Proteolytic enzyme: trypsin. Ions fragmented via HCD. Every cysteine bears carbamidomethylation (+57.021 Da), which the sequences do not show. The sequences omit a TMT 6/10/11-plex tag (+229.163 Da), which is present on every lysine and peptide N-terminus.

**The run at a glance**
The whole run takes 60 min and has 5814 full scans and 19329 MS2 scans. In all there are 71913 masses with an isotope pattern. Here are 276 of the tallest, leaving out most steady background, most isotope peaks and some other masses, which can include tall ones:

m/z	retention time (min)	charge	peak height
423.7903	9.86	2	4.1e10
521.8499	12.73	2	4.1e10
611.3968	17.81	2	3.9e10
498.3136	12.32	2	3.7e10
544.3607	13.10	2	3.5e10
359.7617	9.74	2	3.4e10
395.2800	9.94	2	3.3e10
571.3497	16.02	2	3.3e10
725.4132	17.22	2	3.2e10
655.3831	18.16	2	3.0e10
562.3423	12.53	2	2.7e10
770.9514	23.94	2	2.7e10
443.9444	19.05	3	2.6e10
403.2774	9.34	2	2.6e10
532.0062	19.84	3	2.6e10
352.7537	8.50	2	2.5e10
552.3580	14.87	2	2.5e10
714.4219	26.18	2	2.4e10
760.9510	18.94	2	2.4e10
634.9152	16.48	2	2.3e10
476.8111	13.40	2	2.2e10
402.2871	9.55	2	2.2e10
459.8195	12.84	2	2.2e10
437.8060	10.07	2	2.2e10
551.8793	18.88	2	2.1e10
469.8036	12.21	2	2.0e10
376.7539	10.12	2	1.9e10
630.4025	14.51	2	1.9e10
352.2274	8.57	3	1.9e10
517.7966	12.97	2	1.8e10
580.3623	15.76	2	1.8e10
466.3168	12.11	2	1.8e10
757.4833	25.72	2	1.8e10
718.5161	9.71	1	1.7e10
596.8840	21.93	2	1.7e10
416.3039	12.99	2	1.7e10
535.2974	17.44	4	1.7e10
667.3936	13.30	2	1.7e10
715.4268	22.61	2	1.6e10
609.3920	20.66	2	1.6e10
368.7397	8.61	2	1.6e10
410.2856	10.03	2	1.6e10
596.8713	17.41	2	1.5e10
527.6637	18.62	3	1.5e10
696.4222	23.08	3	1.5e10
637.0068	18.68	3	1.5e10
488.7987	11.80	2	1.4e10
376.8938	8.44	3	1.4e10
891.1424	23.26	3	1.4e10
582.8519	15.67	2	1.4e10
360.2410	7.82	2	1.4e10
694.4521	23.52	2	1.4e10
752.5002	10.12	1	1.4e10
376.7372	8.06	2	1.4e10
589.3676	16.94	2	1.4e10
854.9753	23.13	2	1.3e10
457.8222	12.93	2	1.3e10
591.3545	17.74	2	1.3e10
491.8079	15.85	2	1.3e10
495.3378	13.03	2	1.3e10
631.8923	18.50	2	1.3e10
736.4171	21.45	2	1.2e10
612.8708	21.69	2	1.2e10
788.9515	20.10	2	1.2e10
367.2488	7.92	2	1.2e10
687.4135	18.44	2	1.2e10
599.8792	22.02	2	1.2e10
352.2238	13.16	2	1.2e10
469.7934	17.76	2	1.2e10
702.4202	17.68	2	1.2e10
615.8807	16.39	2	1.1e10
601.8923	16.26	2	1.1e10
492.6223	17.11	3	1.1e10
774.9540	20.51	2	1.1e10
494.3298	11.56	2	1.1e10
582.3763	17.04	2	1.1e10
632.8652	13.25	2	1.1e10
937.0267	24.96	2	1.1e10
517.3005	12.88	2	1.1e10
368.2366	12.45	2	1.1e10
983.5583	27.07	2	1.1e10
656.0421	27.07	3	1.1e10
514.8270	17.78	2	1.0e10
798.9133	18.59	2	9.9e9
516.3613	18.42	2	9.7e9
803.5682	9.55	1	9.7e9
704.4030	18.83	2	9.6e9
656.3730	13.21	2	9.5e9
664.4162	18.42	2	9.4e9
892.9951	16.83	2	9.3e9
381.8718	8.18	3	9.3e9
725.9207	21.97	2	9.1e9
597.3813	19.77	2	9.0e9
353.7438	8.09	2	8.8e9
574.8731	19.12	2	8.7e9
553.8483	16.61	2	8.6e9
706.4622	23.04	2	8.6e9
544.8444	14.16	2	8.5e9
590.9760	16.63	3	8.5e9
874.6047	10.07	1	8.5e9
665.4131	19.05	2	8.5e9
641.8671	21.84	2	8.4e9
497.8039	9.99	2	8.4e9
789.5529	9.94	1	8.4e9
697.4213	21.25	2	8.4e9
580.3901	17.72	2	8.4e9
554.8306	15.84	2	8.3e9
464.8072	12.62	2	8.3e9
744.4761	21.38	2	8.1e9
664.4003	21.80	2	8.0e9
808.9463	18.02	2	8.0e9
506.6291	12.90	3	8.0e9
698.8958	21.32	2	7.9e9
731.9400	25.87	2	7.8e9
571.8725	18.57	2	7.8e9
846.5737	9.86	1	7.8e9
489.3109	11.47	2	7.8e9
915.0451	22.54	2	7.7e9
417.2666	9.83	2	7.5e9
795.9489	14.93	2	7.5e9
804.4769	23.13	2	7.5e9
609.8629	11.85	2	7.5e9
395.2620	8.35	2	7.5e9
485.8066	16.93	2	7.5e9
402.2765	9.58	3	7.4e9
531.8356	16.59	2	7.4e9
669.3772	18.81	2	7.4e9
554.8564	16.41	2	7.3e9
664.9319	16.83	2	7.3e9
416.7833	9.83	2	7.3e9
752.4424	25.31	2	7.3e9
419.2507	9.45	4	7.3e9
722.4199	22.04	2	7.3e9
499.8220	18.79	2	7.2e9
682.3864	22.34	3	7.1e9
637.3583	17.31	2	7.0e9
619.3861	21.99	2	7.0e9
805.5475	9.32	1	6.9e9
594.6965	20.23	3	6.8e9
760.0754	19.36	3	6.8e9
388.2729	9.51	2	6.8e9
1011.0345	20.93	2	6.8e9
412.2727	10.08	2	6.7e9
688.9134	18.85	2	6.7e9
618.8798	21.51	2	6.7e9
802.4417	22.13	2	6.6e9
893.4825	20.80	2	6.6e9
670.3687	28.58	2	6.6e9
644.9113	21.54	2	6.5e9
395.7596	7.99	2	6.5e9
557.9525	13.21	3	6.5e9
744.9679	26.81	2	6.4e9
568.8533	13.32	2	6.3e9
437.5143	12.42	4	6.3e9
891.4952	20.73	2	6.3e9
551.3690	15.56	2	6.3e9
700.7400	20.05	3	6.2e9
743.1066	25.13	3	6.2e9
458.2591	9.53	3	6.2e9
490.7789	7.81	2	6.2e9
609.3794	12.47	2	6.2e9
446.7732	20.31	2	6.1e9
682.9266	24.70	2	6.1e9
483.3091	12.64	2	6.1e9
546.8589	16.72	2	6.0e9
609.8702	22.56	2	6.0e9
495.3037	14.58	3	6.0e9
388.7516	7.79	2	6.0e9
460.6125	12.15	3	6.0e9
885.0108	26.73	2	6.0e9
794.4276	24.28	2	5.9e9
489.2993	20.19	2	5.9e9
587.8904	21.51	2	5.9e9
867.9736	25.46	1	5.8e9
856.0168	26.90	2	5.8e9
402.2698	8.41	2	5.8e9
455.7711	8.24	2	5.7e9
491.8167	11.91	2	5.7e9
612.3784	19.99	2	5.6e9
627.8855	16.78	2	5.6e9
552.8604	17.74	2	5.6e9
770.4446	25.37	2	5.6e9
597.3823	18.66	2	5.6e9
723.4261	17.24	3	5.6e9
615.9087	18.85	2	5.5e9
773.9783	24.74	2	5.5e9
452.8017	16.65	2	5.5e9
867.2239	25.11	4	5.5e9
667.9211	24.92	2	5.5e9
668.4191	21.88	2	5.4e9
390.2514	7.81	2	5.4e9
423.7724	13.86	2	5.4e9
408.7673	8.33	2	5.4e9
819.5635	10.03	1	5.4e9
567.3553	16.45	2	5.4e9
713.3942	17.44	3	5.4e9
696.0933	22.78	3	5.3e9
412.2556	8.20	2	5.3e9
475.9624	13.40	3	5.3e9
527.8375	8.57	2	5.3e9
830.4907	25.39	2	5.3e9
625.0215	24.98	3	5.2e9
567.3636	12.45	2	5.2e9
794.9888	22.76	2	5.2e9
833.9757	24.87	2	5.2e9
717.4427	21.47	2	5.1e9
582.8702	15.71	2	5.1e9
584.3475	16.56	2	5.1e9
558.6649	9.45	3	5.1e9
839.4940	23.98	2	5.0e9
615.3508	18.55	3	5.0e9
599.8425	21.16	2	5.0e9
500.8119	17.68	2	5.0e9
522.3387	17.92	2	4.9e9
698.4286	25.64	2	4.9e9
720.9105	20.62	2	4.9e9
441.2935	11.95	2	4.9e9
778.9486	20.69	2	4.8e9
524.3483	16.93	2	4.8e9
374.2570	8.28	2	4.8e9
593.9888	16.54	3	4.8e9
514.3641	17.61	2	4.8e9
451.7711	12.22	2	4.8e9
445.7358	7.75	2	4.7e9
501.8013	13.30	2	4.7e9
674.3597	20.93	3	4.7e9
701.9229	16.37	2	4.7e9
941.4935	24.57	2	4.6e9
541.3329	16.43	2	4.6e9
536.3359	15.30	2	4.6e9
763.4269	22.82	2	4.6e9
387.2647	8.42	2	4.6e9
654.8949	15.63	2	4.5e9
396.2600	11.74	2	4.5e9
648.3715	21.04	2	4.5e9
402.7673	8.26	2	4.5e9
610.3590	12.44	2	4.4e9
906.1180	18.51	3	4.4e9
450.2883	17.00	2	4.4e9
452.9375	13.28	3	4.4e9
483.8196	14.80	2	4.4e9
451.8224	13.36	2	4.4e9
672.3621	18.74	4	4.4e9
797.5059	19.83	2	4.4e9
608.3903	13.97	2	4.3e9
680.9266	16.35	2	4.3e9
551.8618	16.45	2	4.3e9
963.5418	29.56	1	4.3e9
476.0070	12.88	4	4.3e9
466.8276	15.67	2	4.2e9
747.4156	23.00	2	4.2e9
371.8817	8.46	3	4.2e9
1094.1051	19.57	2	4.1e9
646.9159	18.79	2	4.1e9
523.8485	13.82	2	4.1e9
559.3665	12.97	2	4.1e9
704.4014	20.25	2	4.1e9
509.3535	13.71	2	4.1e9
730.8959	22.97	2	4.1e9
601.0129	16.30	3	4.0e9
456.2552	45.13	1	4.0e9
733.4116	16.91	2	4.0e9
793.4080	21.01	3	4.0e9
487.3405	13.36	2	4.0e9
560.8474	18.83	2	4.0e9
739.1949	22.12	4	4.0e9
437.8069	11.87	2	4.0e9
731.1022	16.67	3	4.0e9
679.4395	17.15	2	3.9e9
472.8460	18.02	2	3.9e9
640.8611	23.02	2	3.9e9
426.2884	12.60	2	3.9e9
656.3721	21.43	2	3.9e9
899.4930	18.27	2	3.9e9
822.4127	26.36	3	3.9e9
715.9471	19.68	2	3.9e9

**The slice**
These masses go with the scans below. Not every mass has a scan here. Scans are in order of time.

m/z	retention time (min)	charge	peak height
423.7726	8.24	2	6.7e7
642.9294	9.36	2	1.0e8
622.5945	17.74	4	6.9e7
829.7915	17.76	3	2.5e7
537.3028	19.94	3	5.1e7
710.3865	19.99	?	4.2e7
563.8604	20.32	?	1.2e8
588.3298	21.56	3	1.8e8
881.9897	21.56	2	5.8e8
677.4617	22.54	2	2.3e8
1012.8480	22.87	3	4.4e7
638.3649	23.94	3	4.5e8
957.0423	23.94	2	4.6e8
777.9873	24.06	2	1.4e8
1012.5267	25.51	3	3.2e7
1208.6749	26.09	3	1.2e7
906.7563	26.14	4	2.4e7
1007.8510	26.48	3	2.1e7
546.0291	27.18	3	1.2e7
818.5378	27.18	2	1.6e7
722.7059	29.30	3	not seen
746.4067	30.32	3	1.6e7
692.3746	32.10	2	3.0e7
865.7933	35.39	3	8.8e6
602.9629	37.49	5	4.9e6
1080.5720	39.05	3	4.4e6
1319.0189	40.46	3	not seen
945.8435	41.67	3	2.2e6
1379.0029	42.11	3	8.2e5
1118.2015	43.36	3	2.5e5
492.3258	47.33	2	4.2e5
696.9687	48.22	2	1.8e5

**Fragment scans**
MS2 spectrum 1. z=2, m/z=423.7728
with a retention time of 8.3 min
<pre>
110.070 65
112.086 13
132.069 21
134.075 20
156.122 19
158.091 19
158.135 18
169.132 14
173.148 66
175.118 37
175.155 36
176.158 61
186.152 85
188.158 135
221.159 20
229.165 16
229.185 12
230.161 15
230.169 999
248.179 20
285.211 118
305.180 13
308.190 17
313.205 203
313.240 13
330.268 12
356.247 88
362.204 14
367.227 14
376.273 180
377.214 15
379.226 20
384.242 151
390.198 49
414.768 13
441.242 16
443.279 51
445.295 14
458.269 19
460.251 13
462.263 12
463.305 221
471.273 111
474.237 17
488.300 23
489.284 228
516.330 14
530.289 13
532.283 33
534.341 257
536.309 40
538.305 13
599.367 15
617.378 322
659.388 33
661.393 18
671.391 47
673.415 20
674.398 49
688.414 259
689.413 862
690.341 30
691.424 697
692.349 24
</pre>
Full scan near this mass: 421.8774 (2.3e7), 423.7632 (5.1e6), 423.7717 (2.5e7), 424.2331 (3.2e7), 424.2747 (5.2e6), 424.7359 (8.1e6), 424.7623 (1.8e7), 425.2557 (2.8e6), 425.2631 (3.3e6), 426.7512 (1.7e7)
What each peak is: none
Potential peptides: unknown

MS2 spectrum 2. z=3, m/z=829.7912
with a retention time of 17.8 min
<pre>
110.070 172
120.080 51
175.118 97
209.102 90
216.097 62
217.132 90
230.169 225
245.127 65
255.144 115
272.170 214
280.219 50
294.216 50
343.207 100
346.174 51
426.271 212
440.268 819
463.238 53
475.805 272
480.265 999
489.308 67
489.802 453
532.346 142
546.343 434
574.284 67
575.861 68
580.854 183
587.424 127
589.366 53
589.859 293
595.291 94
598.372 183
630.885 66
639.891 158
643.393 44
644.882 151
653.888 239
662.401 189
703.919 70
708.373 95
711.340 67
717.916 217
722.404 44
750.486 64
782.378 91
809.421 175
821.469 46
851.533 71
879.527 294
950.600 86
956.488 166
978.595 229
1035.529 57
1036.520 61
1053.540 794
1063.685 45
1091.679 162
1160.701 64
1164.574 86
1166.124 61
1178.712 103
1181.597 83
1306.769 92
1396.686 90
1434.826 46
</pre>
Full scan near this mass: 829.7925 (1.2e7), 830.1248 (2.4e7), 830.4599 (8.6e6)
What each peak is: 175.118 = y1 +R; 272.170 = y2 +P; 343.207 = y3 +A; 480.265 = y4 +H; 595.291 = y5 +D; 708.373 = y6 +L; 809.421 = y7 +T; 956.488 = y8 +F; 1053.540 = y9 +P; 1181.597 = y10 +Q; 1396.686 = y12 +SQ; 587.424 = b1 +K; 294.216 = b1(2+); 750.486 = b2 +Y; 879.527 = b3 +E; 440.268 = b3(2+); 978.595 = b4 +V; 489.802 = b4(2+); 1091.679 = b5 +L; 546.343 = b5(2+); 1178.712 = b6 +S; 589.859 = b6(2+); 1306.769 = b7 +Q; 653.888 = b7(2+); 1434.826 = b8 +Q; 717.916 = b8(2+); 255.144 = y2-NH3; 463.238 = y4-NH3; 346.174 = y6-NH3(2+); 1035.529 = y9-H2O; 1036.520 = y9-NH3; 1164.574 = y10-NH3; 1160.701 = b6-H2O; 580.854 = b6-H2O(2+); 644.882 = b7-H2O(2+); 851.533 = a3; 950.600 = a4; 1063.685 = a5; 209.102 = internal HA; 216.097 = internal SQ; 217.132 = internal PF-CO; 245.127 = internal PF; 574.284 = internal PFTLD; 711.340 = internal PFTLDH; 110.070 = Imm-H; 120.080 = Imm-F; 230.169 = whole tag
Potential peptides:
- KYEVLSQQPFTLDHAPR | confident

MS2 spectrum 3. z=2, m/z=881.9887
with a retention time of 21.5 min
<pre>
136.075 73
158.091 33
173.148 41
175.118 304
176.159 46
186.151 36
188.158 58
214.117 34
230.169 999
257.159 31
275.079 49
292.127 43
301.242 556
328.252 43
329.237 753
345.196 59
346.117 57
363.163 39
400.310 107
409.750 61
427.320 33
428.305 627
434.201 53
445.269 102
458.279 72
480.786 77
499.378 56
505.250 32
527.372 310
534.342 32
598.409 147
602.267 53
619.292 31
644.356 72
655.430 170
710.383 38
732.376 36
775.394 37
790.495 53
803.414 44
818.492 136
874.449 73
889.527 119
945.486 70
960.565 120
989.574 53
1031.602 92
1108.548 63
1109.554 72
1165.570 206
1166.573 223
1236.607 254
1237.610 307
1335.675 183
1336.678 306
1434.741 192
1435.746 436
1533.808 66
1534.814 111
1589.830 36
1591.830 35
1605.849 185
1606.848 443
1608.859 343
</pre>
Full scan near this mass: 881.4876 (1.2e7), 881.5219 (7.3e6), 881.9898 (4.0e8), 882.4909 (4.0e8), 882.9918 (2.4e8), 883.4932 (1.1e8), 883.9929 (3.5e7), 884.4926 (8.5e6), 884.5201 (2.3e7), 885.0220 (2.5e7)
What each peak is: 175.118 = y1 +R; 505.250 = y4 +CAV; 619.292 = y5 +N; 732.376 = y6 +L; 803.414 = y7 +A; 874.449 = y8 +A; 945.486 = y9 +A; 1108.548 = y10 +Y; 1165.570 = y11 +G; 1236.607 = y12 +A; 1335.675 = y13 +V; 1434.741 = y14 +V; 329.237 = b1 +V; 428.305 = b2 +V; 527.372 = b3 +V; 598.409 = b4 +A; 655.430 = b5 +G; 818.492 = b6 +Y; 889.527 = b7 +A; 960.565 = b8 +A; 1031.602 = b9 +A; 158.091 = y1-NH3; 257.159 = y2-NH3; 602.267 = y5-NH3; 301.242 = a1; 400.310 = a2; 499.378 = a3; 790.495 = a6; 214.117 = internal AAA; 275.079 = internal NC; 292.127 = internal AGY; 346.117 = internal NCA; 363.163 = internal AGYA; 136.075 = Imm-Y; 230.169 = whole tag; 1109.554 = y10+i; 1166.573 = y11+i; 1237.610 = y12+i
Potential peptides:
- VVVAGYAAALNCAVR | confident

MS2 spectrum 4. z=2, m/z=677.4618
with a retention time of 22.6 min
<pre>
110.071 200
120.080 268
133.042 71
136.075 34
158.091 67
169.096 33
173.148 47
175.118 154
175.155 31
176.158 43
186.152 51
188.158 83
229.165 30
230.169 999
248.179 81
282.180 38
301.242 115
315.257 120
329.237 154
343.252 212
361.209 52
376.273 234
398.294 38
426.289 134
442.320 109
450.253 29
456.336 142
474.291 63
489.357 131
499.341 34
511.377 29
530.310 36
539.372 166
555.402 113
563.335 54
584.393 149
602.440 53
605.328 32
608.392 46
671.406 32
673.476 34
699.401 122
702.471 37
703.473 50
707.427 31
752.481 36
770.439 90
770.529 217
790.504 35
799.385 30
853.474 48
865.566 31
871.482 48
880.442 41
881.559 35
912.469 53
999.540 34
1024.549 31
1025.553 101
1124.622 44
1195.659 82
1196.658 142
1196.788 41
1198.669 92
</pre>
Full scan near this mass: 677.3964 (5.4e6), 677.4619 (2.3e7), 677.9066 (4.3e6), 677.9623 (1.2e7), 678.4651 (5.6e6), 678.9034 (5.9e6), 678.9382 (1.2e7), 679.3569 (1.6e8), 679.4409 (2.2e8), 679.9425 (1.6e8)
What each peak is: 376.273 = y1 +K; 489.357 = y2 +L; 602.440 = y3 +L; 673.476 = y4 +A; 770.529 = y5 +P; 343.252 = b1 +L; 456.336 = b2 +L; 584.393 = b3 +Q; 752.481 = b5 +PA; 865.566 = b6 +L; 881.559 = y6-NH3; 315.257 = a1; 282.180 = internal PAL; 230.169 = whole tag
Potential peptides:
- LLQPALLK | confident

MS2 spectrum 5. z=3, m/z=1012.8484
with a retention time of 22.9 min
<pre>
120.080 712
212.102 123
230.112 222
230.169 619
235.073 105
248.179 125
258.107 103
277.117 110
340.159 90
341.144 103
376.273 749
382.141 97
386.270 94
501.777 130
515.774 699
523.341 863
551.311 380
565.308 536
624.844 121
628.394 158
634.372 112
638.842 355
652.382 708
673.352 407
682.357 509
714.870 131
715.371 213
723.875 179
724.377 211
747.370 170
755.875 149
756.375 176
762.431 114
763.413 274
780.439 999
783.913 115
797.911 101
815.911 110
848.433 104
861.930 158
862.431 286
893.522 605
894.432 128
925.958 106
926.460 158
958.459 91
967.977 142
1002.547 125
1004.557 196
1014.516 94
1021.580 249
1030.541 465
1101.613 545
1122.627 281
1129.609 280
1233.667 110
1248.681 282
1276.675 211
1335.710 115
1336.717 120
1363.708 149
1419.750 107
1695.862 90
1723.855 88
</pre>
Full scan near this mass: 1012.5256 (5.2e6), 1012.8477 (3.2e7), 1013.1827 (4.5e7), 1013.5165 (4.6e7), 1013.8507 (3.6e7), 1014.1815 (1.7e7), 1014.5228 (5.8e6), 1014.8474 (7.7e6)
What each peak is: 376.273 = y1 +K; 523.341 = y2 +F; 652.382 = y3 +E; 780.439 = y4 +Q; 893.522 = y5 +I; 1021.580 = y6 +Q; 1122.627 = y7 +T; 386.270 = b1 +R; 628.394 = b3 +LE; 1030.541 = b8; 515.774 = b8(2+); 1129.609 = b9 +V; 565.308 = b9(2+); 1276.675 = b10 +F; 638.842 = b10(2+); 1363.708 = b11 +S; 682.357 = b11(2+); 755.875 = b12(2+) +M(+15.99); 634.372 = y3-H2O; 762.431 = y4-H2O; 763.413 = y4-NH3; 1004.557 = y6-NH3; 1233.667 = y8-NH3; 673.352 = b11-H2O(2+); 1002.547 = a8; 1101.613 = a9; 1248.681 = a10; 1335.710 = a11; 212.102 = internal QT-H2O; 230.112 = internal QT; 235.073 = internal SM(+15.99); 258.107 = internal EQ; 277.117 = internal FE; 382.141 = internal FSM(+15.99); 120.080 = Imm-F; 230.169 = whole tag; 756.375 = b12(2+)+i; 1336.717 = a11+i
Potential peptides:
- RLEGGSSNVFSM(+15.99)FEQTQIQEFK | tentative
- RIEGGSSNVFSM(+15.99)FEQTQIQEFK | tentative
I/L variants: identical fragment masses.

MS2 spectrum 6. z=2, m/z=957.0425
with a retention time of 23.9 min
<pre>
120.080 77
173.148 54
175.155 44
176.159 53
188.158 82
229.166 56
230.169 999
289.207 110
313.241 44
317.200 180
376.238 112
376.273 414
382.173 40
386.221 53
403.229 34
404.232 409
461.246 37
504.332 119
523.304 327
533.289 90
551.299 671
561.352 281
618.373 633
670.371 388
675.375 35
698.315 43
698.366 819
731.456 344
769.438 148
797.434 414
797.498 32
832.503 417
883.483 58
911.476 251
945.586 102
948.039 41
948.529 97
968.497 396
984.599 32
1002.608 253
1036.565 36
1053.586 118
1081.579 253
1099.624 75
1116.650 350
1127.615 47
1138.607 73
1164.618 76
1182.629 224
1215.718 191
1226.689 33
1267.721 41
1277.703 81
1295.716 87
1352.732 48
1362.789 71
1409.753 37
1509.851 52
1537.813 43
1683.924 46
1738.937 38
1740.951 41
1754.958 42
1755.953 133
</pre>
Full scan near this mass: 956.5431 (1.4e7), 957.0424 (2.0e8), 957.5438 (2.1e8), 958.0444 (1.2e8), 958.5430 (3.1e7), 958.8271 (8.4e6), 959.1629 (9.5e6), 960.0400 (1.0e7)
What each peak is: 376.273 = y1 +K; 504.332 = y2 +Q; 561.352 = y3 +G; 618.373 = y4 +G; 731.456 = y5 +L; 832.503 = y6 +T; 945.586 = y7 +L; 1002.608 = y8 +G; 1116.650 = y9 +N; 1215.718 = y10 +V; 1362.789 = y11 +F; 1509.851 = y12 +F; 317.200 = b1 +S; 404.232 = b2 +S; 551.299 = b3 +F; 698.366 = b4 +F; 797.434 = b5 +V; 911.476 = b6 +N; 968.497 = b7 +G; 1081.579 = b8 +L; 1182.629 = b9 +T; 1295.716 = b10 +L; 1352.732 = b11 +G; 1409.753 = b12 +G; 1537.813 = b13 +Q; 984.599 = y8-H2O; 1099.624 = y9-NH3; 386.221 = b2-H2O; 533.289 = b3-H2O; 1164.618 = b9-H2O; 1277.703 = b10-H2O; 289.207 = a1; 376.238 = a2; 523.304 = a3; 670.371 = a4; 769.438 = a5; 883.483 = a6; 1053.586 = a8; 1267.721 = a10; 948.039 = prec-H2O(2+); 948.529 = prec-NH3(2+); 382.173 = internal SFF; 120.080 = Imm-F; 230.169 = whole tag
Potential peptides:
- SSFFVNGLTLGGQK | confident

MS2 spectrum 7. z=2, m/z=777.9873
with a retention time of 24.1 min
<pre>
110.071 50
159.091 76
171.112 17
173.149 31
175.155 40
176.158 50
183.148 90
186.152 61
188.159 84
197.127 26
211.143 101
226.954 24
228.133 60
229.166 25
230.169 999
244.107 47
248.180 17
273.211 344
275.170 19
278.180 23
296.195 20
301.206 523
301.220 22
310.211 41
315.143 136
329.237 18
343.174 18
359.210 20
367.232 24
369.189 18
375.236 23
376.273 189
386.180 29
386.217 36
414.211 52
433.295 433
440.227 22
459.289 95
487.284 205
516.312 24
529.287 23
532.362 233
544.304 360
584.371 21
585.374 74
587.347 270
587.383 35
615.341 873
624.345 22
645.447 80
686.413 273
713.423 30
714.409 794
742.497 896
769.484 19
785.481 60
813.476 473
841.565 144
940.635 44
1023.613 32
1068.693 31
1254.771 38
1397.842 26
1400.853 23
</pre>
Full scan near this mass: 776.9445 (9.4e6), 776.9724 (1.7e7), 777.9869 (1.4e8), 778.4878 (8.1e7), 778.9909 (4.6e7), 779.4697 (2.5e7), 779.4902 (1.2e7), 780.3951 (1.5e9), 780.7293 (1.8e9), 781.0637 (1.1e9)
What each peak is: 376.273 = y1 +K; 433.295 = y2 +G; 532.362 = y3 +V; 645.447 = y4 +L; 742.497 = y5 +P; 841.565 = y6 +V; 940.635 = y7 +V; 1068.693 = y9 +GA; 1254.771 = y10 +W; 301.206 = b1 +A; 487.284 = b2 +W; 544.304 = b3 +G; 615.341 = b4 +A; 714.409 = b5 +V; 813.476 = b6 +V; 1023.613 = b8 +PL; 273.211 = a1; 459.289 = a2; 516.312 = a3; 587.347 = a4; 686.413 = a5; 785.481 = a6; 171.112 = internal AV; 183.148 = internal PL-CO; 197.127 = internal VP; 211.143 = internal PL; 228.133 = internal GAV; 244.107 = internal WG; 296.195 = internal VVP; 310.211 = internal VPL; 315.143 = internal WGA; 367.232 = internal AVVP; 414.211 = internal WGAV; 159.091 = Imm-W; 230.169 = whole tag
Potential peptides:
- AWGAVVPLVGK | confident

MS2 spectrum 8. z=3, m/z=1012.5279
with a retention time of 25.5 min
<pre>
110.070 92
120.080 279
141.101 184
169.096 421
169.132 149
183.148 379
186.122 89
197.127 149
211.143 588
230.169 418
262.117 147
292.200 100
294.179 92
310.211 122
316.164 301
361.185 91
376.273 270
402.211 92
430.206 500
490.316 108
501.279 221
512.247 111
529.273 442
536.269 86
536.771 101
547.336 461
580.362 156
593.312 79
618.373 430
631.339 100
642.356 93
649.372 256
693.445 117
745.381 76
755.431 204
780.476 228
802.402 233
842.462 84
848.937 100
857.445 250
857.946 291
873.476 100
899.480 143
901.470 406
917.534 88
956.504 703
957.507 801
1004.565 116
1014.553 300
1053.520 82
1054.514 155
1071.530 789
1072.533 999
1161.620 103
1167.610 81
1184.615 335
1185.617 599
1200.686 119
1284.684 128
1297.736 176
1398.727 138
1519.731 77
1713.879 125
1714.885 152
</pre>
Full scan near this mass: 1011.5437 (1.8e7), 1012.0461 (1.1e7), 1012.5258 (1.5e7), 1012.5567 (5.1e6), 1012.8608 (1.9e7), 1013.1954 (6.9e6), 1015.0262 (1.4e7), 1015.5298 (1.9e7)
What each peak is: 376.273 = y1 +K; 580.362 = y3 +GF; 693.445 = y4 +L; 780.476 = y5 +S; 917.534 = y6 +H; 1004.565 = y7 +S; 1200.686 = y9 +PV; 1297.736 = y10 +P; 649.372 = y10(2+); 631.339 = b3 +CLQ; 745.381 = b4 +N; 802.402 = b5 +G; 901.470 = b6 +V; 1014.553 = b7 +L; 1161.620 = b8 +F; 1519.731 = b11 +QDD; 873.476 = a6; 294.179 = internal PPV; 316.164 = internal AFP; 110.070 = Imm-H; 120.080 = Imm-F; 230.169 = whole tag
Potential peptides:
- CLQNGVLFQDDAFPPVSHSLGFK picked at isotope +1 | confident

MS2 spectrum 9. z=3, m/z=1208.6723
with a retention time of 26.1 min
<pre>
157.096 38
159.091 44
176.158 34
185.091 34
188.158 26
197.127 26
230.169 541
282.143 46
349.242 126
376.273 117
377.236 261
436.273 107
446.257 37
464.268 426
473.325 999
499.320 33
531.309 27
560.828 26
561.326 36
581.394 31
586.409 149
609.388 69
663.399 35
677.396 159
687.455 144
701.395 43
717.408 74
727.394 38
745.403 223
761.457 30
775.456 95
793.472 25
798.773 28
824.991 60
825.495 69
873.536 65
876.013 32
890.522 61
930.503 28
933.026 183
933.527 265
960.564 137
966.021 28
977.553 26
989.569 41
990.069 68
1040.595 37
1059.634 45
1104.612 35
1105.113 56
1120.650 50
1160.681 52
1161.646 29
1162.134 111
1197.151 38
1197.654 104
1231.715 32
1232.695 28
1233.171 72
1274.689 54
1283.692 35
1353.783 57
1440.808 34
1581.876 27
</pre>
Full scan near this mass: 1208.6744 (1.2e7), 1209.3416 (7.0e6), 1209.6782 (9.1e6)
What each peak is: 376.273 = y1 +K; 473.325 = y2 +P; 586.409 = y3 +L; 687.455 = y4 +T; 873.536 = y5 +W; 960.564 = y6 +S; 1059.634 = y7 +V; 1160.681 = y8 +T; 1231.715 = y9 +A; 377.236 = b1 +F; 464.268 = b2 +S; 561.326 = b3 +P; 745.403 = b5 +PS; 1353.783 = b9; 677.396 = b9(2+); 775.456 = b11(2+) +PV; 824.991 = b12(2+) +V; 933.026 = b14(2+) +TD; 989.569 = b15(2+) +I; 1104.612 = b17(2+) +TE; 1197.151 = b19(2+) +NA; 446.257 = b2-H2O; 727.394 = b5-H2O; 717.408 = b10-NH3(2+); 1274.689 = b21-NH3(2+); 349.242 = a1; 436.273 = a2; 157.096 = internal SP-CO; 185.091 = internal SP; 197.127 = internal PV; 282.143 = internal SPP; 609.388 = internal PPGK; 793.472 = internal PSPPGK; 159.091 = Imm-W; 230.169 = whole tag; 825.495 = b12(2+)+i; 933.527 = b14(2+)+i; 990.069 = b15(2+)+i; 1105.113 = b17(2+)+i; 1197.654 = b19(2+)+i
Potential peptides:
- FSPPSPPGKPVVTDITENAATVSWTLPK | confident

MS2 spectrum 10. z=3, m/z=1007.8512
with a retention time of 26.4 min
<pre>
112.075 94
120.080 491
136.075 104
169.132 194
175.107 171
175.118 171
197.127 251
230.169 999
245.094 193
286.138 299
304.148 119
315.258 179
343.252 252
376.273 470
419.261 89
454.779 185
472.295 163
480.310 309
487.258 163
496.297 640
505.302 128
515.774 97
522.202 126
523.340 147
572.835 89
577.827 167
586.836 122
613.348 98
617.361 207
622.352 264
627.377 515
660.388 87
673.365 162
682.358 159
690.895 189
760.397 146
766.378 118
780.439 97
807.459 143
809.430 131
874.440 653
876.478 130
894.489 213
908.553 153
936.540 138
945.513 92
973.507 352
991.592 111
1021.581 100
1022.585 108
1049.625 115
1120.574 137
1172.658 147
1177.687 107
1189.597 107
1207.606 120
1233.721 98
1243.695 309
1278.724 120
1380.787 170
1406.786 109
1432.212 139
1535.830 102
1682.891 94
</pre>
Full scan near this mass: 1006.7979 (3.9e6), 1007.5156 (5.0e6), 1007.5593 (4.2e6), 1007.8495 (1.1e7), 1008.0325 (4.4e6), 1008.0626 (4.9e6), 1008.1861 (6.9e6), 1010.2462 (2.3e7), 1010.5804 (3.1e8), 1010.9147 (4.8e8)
What each peak is: 376.273 = y1 +K; 523.340 = y2 +F; 780.439 = y4 +QE; 1021.581 = y6 +QI; 515.774 = b8(2+); 682.358 = b11(2+) +VFS; 120.080 = Imm-F; 230.169 = whole tag; 1022.585 = y6+i
Potential peptides:
- RLEGGSSNVFSMFEQTQIQEFK picked at isotope +1 | tentative
- RIEGGSSNVFSMFEQTQIQEFK picked at isotope +1 | tentative
I/L variants: identical fragment masses.

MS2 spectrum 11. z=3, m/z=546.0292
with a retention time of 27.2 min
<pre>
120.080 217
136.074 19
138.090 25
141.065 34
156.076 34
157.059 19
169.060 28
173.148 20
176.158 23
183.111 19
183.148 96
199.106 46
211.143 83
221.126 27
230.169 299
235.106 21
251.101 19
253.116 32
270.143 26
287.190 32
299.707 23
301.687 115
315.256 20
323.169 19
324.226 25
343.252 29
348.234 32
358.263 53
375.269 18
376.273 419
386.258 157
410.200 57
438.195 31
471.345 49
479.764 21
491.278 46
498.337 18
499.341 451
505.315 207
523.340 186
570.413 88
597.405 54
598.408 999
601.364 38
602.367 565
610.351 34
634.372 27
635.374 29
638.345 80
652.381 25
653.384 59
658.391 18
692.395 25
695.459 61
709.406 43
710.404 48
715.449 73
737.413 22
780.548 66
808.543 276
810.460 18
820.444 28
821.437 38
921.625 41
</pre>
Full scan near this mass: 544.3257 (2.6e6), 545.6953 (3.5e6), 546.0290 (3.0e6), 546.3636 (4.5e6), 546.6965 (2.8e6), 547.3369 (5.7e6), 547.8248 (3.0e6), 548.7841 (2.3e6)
What each peak is: 376.273 = y1 +K; 505.315 = y2 +E; 602.367 = y3 +P; 301.687 = y3(2+); 715.449 = y4 +L; 287.190 = b1 +G; 386.258 = b2 +V; 499.341 = b3 +L; 598.408 = b4 +V; 695.459 = b5 +P; 808.543 = b6 +I; 921.625 = b7 +L; 358.263 = a2; 471.345 = a3; 570.413 = a4; 780.548 = a6; 183.148 = internal PI-CO; 211.143 = internal PI; 324.226 = internal PIL; 230.169 = whole tag
Potential peptides:
- GVLVPILLPEK | confident

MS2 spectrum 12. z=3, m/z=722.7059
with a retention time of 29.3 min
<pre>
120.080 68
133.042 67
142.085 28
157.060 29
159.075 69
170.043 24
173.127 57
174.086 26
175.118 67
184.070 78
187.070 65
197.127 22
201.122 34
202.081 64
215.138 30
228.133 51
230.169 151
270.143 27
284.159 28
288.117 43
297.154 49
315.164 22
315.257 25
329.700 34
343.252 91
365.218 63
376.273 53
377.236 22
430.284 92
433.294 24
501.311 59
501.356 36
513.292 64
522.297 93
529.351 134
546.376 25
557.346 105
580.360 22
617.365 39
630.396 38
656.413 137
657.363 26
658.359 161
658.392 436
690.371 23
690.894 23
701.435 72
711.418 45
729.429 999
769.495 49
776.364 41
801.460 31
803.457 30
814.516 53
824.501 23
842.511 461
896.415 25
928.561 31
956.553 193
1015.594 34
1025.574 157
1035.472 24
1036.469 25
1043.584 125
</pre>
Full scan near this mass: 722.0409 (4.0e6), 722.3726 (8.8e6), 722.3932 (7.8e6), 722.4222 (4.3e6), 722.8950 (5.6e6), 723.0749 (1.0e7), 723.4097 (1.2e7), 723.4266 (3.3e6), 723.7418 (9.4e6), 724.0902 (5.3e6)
What each peak is: none
Potential peptides: no reliable match

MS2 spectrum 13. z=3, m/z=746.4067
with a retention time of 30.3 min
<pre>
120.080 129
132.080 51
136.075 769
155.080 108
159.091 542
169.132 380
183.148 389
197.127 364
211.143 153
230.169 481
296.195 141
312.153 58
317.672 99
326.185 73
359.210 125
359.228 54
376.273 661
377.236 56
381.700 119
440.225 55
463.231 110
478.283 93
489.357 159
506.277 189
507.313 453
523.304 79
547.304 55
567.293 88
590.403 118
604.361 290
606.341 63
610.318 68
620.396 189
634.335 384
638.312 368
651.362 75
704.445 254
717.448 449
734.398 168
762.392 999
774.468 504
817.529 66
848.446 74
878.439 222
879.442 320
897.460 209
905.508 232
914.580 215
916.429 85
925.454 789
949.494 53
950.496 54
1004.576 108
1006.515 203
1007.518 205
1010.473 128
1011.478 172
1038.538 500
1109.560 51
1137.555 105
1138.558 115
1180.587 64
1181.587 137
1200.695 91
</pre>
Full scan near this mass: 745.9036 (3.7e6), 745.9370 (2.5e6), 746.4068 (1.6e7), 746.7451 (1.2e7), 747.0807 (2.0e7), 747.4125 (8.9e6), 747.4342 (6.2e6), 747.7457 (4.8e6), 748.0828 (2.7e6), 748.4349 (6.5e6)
What each peak is: 376.273 = y1 +K; 489.357 = y2 +L; 590.403 = y3 +T; 704.445 = y4 +N; 817.529 = y5 +I; 914.580 = y6 +P; 377.236 = b1 +F; 478.283 = b2 +T; 638.312 = b3 +C; 848.446 = b5 +PL; 949.494 = b6 +T; 1006.515 = b7 +G; 1137.555 = b8 +M; 610.318 = a3; 1109.560 = a8; 120.080 = Imm-F; 159.091 = Imm-W; 230.169 = whole tag; 950.496 = b6+i; 1007.518 = b7+i; 1138.558 = b8+i
Potential peptides:
- FTCPLTGMWPINTLK | confident

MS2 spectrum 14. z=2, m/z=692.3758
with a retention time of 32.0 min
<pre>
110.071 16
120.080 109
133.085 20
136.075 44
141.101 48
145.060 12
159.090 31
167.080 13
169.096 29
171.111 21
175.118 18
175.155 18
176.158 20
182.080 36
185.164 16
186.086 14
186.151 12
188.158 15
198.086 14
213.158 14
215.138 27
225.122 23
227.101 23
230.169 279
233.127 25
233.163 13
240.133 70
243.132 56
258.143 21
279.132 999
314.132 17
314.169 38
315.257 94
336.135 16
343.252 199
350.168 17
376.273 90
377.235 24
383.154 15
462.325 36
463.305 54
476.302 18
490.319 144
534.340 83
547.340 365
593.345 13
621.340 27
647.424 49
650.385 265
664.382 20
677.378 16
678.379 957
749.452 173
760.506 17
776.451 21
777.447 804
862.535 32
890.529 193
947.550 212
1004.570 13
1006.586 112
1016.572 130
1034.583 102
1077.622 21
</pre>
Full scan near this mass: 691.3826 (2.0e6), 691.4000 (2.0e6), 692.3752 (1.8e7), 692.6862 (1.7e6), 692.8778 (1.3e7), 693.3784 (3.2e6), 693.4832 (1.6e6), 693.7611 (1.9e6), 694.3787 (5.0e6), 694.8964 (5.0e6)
What each peak is: 182.080 = y1 +Y; 279.132 = y2 +P; 350.168 = y3 +A; 343.252 = b1 +L; 490.319 = b2 +F; 547.340 = b3 +G; 678.379 = b4 +M; 777.447 = b5 +V; 890.529 = b6 +L; 947.550 = b7 +G; 1034.583 = b8 +S; 1016.572 = b8-H2O; 315.257 = a1; 462.325 = a2; 650.385 = a4; 749.452 = a5; 862.535 = a6; 1006.586 = a8; 141.101 = internal AP-CO; 145.060 = internal GS; 169.096 = internal AP; 171.111 = internal LG; 185.164 = internal VL-CO; 213.158 = internal VL; 240.133 = internal LGS-H2O; 258.143 = internal LGS; 336.135 = internal FGM; 120.080 = Imm-F; 136.075 = Imm-Y; 230.169 = whole tag
Potential peptides:
- LFGMVLGSAPY | confident

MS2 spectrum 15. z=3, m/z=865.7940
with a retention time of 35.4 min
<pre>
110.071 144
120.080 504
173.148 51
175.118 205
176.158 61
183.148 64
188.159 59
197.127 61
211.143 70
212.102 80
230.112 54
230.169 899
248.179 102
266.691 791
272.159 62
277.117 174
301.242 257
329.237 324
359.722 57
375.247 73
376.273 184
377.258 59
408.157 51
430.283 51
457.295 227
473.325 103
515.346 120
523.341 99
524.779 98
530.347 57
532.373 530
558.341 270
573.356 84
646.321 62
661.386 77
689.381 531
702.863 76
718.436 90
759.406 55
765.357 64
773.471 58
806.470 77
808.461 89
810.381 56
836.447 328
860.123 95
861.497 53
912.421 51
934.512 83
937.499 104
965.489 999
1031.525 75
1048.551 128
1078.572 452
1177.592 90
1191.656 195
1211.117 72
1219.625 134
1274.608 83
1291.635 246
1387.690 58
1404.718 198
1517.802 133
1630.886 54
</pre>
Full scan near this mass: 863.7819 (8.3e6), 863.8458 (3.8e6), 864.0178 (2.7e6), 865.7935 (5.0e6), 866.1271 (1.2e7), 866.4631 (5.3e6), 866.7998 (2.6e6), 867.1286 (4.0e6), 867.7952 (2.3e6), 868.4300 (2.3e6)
What each peak is: 175.118 = y1 +R; 532.373 = y2 +K; 266.691 = y2(2+); 718.436 = y4 +AD; 359.722 = y4(2+); 934.512 = y6 +SE; 1048.551 = y7 +N; 524.779 = y7(2+); 1177.592 = y8 +E; 1291.635 = y9 +N; 646.321 = y9(2+); 1404.718 = y10 +L; 702.863 = y10(2+); 1517.802 = y11 +L; 759.406 = y11(2+); 1630.886 = y12 +I; 329.237 = b1 +V; 457.295 = b2 +Q; 558.341 = b3 +T; 689.381 = b4 +M; 836.447 = b5 +F; 965.489 = b6 +E; 1078.572 = b7 +I; 1191.656 = b8 +L; 515.346 = y2-NH3; 1031.525 = y7-NH3; 1274.608 = y9-NH3; 1387.690 = y10-NH3; 301.242 = a1; 530.347 = a3; 661.386 = a4; 937.499 = a6; 860.123 = prec-NH3(3+); 212.102 = internal QT-H2O; 230.112 = internal QT; 277.117 = internal FE; 408.157 = internal MFE; 120.080 = Imm-F; 230.169 = whole tag
Potential peptides:
- VQTMFEILLNENSEADKR | confident

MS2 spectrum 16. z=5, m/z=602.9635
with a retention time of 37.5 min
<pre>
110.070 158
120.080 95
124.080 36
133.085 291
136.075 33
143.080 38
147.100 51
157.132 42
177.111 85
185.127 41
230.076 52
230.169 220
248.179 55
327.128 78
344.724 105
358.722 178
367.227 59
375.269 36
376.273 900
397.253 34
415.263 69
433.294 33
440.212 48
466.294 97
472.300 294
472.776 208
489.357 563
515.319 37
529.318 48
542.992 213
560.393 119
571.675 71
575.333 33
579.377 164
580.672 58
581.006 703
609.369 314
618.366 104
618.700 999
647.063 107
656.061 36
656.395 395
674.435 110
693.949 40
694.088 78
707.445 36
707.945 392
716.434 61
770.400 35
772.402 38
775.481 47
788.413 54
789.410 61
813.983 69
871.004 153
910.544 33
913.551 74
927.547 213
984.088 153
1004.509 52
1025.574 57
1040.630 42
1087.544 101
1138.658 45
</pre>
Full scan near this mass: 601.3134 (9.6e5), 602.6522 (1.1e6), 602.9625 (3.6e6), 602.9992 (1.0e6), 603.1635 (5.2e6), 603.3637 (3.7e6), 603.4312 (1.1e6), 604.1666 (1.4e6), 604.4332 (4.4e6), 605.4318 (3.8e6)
What each peak is: 376.273 = y1 +K; 489.357 = y2 +L; 560.393 = y3 +A; 674.435 = y4 +N; 367.227 = b1 +H; 466.294 = b2 +V; 579.377 = b3 +L; 716.434 = b4 +H; 358.722 = b4(2+); 415.263 = b5(2+) +L; 472.776 = b6(2+) +D; 529.318 = b7(2+) +I; 707.945 = b8(2+) +K; 472.300 = b8(3+); 813.983 = b10(2+) +PD; 542.992 = b10(3+); 871.004 = b11(2+) +N; 581.006 = b11(3+); 927.547 = b12(2+) +L; 618.700 = b12(3+); 984.088 = b13(2+) +L; 656.395 = b13(3+); 1040.630 = b14(2+) +L; 694.088 = b14(3+); 143.080 = internal AA; 157.132 = internal LA-CO; 185.127 = internal LA; 230.076 = internal DN; 327.128 = internal PDN; 440.212 = internal PDNL; 110.070 = Imm-H; 230.169 = whole tag
Potential peptides:
- HVLHLDIKPDNLLLAADNALK | confident

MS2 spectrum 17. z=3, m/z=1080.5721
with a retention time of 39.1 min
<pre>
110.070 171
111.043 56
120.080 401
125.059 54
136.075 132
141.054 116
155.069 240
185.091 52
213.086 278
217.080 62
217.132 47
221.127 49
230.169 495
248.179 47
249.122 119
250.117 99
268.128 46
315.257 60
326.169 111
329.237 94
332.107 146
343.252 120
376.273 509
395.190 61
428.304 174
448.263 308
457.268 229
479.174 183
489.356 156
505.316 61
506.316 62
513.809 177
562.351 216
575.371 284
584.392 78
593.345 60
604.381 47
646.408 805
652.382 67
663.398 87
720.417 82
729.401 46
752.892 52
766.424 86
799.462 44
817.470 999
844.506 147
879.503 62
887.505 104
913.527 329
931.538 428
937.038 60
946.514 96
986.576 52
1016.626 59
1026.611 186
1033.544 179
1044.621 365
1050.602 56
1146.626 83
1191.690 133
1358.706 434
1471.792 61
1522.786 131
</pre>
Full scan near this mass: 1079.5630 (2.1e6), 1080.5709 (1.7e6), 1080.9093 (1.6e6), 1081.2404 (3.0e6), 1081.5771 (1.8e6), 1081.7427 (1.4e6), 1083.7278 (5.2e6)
What each peak is: 376.273 = y1 +K; 562.351 = y2 +W; 663.398 = y3 +T; 720.417 = y4 +G; 817.470 = y5 +P; 946.514 = y6 +E; 1033.544 = y7 +S; 1146.626 = y8 +I; 1358.706 = y10 +PD; 1471.792 = y11 +I; 329.237 = b1 +V; 428.304 = b2 +V; 575.371 = b3 +F; 646.408 = b4 +A; 844.506 = b6 +PT; 931.538 = b7 +S; 1044.621 = b8 +I; 1191.690 = b9 +F; 1522.786 = b12 +TDD; 799.462 = y5-H2O; 913.527 = b7-H2O; 1026.611 = b8-H2O; 1016.626 = a8; 185.091 = internal PD-CO; 213.086 = internal PD; 217.080 = internal TD; 221.127 = internal FT-CO; 249.122 = internal FT; 326.169 = internal IPD; 332.107 = internal TDD; 479.174 = internal FTDD; 120.080 = Imm-F; 230.169 = whole tag
Potential peptides:
- VVFAPTSIFTDDFVIPDISEPGTWK | confident

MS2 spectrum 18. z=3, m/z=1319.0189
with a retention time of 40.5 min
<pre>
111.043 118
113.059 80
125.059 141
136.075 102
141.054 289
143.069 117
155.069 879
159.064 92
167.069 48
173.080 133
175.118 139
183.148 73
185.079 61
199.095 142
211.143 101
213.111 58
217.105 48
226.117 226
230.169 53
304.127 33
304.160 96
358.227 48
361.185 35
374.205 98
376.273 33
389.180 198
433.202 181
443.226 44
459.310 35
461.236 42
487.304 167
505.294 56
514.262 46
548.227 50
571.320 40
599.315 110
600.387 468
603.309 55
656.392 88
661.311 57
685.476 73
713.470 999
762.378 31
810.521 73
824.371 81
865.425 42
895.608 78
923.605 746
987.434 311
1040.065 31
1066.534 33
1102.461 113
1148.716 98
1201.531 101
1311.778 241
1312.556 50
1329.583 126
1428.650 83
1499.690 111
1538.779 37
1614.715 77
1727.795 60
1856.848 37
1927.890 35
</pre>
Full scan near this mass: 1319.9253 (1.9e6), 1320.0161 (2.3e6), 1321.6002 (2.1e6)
What each peak is: 175.118 = y1 +R; 304.160 = y2 +E; 433.202 = y3 +E; 217.105 = y3(2+); 548.227 = y4 +D; 661.311 = y5 +L; 824.371 = y6 +Y; 987.434 = y7 +Y; 1102.461 = y8 +D; 1201.531 = y9 +V; 1329.583 = y10 +Q; 1428.650 = y11 +V; 1499.690 = y12 +A; 1614.715 = y13 +D; 1727.795 = y14 +L; 1856.848 = y15 +E; 1927.890 = y16 +A; 487.304 = b3 +TGV; 600.387 = b4 +L; 713.470 = b5 +I; 810.521 = b6 +P; 923.605 = b7 +I; 1148.716 = b9 +PQ; 1311.778 = b10 +Y; 1312.556 = y10-NH3; 459.310 = a3; 685.476 = a5; 895.608 = a7; 183.148 = internal IP-CO; 211.143 = internal IP; 226.117 = internal PQ; 374.205 = internal YPL; 389.180 = internal PQY; 461.236 = internal PLYS; 599.315 = internal PIPQY; 603.309 = internal PLYSAA; 762.378 = internal PQYPLY; 136.075 = Imm-Y; 230.169 = whole tag
Potential peptides:
- TGVLIPIPQYPLYSAALAELDAVQVDYYLDEER picked at isotope +1 | confident

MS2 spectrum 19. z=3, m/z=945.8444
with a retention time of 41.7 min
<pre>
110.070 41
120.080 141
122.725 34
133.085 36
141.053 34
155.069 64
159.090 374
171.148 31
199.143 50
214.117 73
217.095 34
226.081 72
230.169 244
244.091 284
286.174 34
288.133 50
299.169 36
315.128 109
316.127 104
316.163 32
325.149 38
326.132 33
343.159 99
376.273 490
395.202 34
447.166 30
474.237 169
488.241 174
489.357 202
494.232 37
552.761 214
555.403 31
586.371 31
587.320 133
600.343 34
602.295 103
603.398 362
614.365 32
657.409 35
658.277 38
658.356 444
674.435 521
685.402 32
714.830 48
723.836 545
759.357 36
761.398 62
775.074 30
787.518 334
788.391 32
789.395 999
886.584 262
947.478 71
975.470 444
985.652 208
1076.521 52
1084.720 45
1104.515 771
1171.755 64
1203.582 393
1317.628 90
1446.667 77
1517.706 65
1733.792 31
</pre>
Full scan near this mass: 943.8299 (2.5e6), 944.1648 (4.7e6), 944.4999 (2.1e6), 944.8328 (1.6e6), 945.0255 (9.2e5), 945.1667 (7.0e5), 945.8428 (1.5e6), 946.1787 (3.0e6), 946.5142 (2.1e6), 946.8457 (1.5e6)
What each peak is: 376.273 = y1 +K; 489.357 = y2 +I; 603.398 = y3 +N; 674.435 = y4 +A; 787.518 = y5 +L; 886.584 = y6 +V; 985.652 = y7 +V; 1084.720 = y8 +V; 1171.755 = y9 +S; 474.237 = b2 +ED; 587.320 = b3 +I; 658.356 = b4 +A; 789.395 = b5 +M; 975.470 = b6 +W; 1104.515 = b7 +E; 1203.582 = b8 +V; 1317.628 = b9 +N; 1446.667 = b10 +E; 1517.706 = b11 +A; 586.371 = y3-NH3; 657.409 = y4-NH3; 1733.792 = b13-H2O; 761.398 = a5; 947.478 = a6; 1076.521 = a7; 171.148 = internal VV-CO; 199.143 = internal VV; 214.117 = internal VN; 226.081 = internal NE-H2O; 244.091 = internal NE; 286.174 = internal SVV; 288.133 = internal WE-CO; 299.169 = internal LAN; 315.128 = internal NEA; 316.127 = internal WE; 325.149 = internal EVN-H2O; 343.159 = internal EVN; 447.166 = internal MWE; 120.080 = Imm-F; 159.090 = Imm-W; 230.169 = whole tag
Potential peptides:
- EDIAMWEVNEAFSVVVLANIK | confident

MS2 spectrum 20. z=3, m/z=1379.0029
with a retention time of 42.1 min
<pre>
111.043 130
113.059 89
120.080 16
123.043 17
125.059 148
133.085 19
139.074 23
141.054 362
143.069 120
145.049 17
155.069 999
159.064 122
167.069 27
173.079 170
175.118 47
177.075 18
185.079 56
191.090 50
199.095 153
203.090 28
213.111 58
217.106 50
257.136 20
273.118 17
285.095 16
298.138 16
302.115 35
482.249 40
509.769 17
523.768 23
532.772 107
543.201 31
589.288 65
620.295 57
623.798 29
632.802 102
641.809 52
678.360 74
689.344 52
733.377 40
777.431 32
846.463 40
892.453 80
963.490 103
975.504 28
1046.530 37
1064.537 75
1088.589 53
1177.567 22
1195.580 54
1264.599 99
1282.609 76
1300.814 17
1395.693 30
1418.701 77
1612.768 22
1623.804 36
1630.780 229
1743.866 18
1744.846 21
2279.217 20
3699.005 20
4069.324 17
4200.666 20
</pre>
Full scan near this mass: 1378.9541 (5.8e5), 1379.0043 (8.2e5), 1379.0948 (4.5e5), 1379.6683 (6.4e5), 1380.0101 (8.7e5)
What each peak is: 175.118 = y1 +R; 620.295 = y6; 733.377 = y7 +L; 846.463 = y8 +L; 975.504 = y9 +E; 1088.589 = y10 +L; 1418.701 = y13 +TND; 1630.780 = y15 +PD; 1743.866 = y16 +I; 678.360 = b4; 777.431 = b5 +V; 892.453 = b6 +D; 963.490 = b7 +A; 1064.537 = b8 +T; 1195.580 = b9 +M; 1282.609 = b10 +S; 1395.693 = b11 +I; 1623.804 = b13 +LD; 273.118 = y2-NH3; 1612.768 = y15-H2O; 1046.530 = b8-H2O; 1177.567 = b9-H2O; 1264.599 = b10-H2O; 543.201 = internal PDTND; 120.080 = Imm-F
Potential peptides:
- YLGDVDATMSILDISMMTGFIPDTNDLELLSSGVDR picked at isotope +1 | confident

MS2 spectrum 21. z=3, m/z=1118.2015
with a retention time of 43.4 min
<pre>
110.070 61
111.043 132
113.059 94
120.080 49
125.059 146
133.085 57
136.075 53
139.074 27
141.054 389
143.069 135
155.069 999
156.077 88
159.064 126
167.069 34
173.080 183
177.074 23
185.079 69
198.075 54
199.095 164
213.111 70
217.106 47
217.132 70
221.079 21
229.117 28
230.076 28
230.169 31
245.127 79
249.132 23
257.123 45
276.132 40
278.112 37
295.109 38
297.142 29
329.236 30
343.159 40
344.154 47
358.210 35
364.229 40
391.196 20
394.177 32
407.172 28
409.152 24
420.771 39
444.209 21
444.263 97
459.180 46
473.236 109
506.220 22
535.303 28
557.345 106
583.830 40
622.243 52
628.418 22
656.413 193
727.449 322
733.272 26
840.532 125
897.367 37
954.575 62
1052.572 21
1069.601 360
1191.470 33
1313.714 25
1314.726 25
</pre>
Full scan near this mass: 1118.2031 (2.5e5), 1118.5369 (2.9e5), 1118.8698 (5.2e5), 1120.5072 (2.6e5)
What each peak is: 156.077 = y1 +H; 257.123 = y2 +T; 344.154 = y3 +S; 459.180 = y4 +D; 622.243 = y5 +Y; 897.367 = y7 +FQ; 1191.470 = y9 +YM; 329.236 = b1 +V; 444.263 = b2 +D; 557.345 = b3 +I; 656.413 = b4 +V; 727.449 = b5 +A; 840.532 = b6 +I; 954.575 = b7 +N; 1069.601 = b8 +D; 1313.714 = b10 +PF; 733.272 = y6-NH3; 1052.572 = b8-NH3; 628.418 = a4; 343.159 = internal IND; 358.210 = internal PFI; 391.196 = internal LNY; 394.177 = internal YMV; 407.172 = internal MFQ; 409.152 = internal NYM; 473.236 = internal DPFI; 506.220 = internal DLNY; 110.070 = Imm-H; 120.080 = Imm-F; 136.075 = Imm-Y; 230.169 = whole tag; 1314.726 = b10+i
Potential peptides:
- VDIVAINDPFIDLNYMVYMFQYDSTH | confident

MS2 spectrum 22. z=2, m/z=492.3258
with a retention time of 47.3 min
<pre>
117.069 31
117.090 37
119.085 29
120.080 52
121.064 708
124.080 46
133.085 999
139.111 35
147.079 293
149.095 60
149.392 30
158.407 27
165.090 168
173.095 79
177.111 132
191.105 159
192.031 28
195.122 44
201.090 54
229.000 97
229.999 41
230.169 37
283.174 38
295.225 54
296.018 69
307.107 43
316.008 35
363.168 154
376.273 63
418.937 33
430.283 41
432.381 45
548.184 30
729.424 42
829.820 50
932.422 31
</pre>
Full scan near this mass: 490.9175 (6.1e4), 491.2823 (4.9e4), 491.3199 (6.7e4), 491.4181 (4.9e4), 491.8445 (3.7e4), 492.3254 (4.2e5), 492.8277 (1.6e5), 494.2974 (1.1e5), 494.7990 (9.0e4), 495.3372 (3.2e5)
What each peak is: none
Potential peptides: unassigned

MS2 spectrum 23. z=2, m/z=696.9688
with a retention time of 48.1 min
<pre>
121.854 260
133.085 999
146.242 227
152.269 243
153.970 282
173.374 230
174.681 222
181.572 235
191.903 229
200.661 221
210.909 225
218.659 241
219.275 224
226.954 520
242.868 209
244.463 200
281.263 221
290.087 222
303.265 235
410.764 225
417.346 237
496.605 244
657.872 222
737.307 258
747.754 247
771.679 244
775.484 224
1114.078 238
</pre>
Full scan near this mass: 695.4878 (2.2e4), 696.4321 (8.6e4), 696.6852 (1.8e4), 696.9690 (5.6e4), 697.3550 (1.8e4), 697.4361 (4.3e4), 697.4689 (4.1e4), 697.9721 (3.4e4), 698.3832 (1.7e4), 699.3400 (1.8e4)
What each peak is: none
Potential peptides: unidentified

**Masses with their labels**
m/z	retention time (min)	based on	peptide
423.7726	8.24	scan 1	unassigned
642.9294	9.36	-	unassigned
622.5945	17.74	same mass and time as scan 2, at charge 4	KYEVLSQQPFTLDHAPR
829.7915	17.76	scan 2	KYEVLSQQPFTLDHAPR
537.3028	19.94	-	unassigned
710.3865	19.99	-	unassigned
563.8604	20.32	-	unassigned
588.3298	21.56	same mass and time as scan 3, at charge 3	VVVAGYAAALNCAVR
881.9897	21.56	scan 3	VVVAGYAAALNCAVR
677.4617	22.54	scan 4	LLQPALLK
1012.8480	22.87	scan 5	RLEGGSSNVFSM(+15.99)FEQTQIQEFK (I or L uncertain)
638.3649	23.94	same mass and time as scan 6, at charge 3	SSFFVNGLTLGGQK
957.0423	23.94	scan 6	SSFFVNGLTLGGQK
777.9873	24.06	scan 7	AWGAVVPLVGK
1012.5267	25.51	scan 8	CLQNGVLFQDDAFPPVSHSLGFK picked at isotope +1
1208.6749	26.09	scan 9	FSPPSPPGKPVVTDITENAATVSWTLPK
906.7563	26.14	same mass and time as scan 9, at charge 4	FSPPSPPGKPVVTDITENAATVSWTLPK
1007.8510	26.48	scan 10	RLEGGSSNVFSMFEQTQIQEFK picked at isotope +1 (I or L uncertain)
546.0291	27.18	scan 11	GVLVPILLPEK
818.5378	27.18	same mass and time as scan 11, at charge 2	GVLVPILLPEK
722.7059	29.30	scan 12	unassigned
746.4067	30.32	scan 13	FTCPLTGMWPINTLK
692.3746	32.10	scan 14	LFGMVLGSAPY
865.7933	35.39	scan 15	VQTMFEILLNENSEADKR
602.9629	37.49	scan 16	HVLHLDIKPDNLLLAADNALK
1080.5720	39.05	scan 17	VVFAPTSIFTDDFVIPDISEPGTWK
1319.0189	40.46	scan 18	TGVLIPIPQYPLYSAALAELDAVQVDYYLDEER picked at isotope +1
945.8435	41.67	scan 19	EDIAMWEVNEAFSVVVLANIK
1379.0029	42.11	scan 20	YLGDVDATMSILDISMMTGFIPDTNDLELLSSGVDR picked at isotope +1
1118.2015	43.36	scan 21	VDIVAINDPFIDLNYMVYMFQYDSTH
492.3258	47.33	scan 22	unassigned
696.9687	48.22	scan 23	unassigned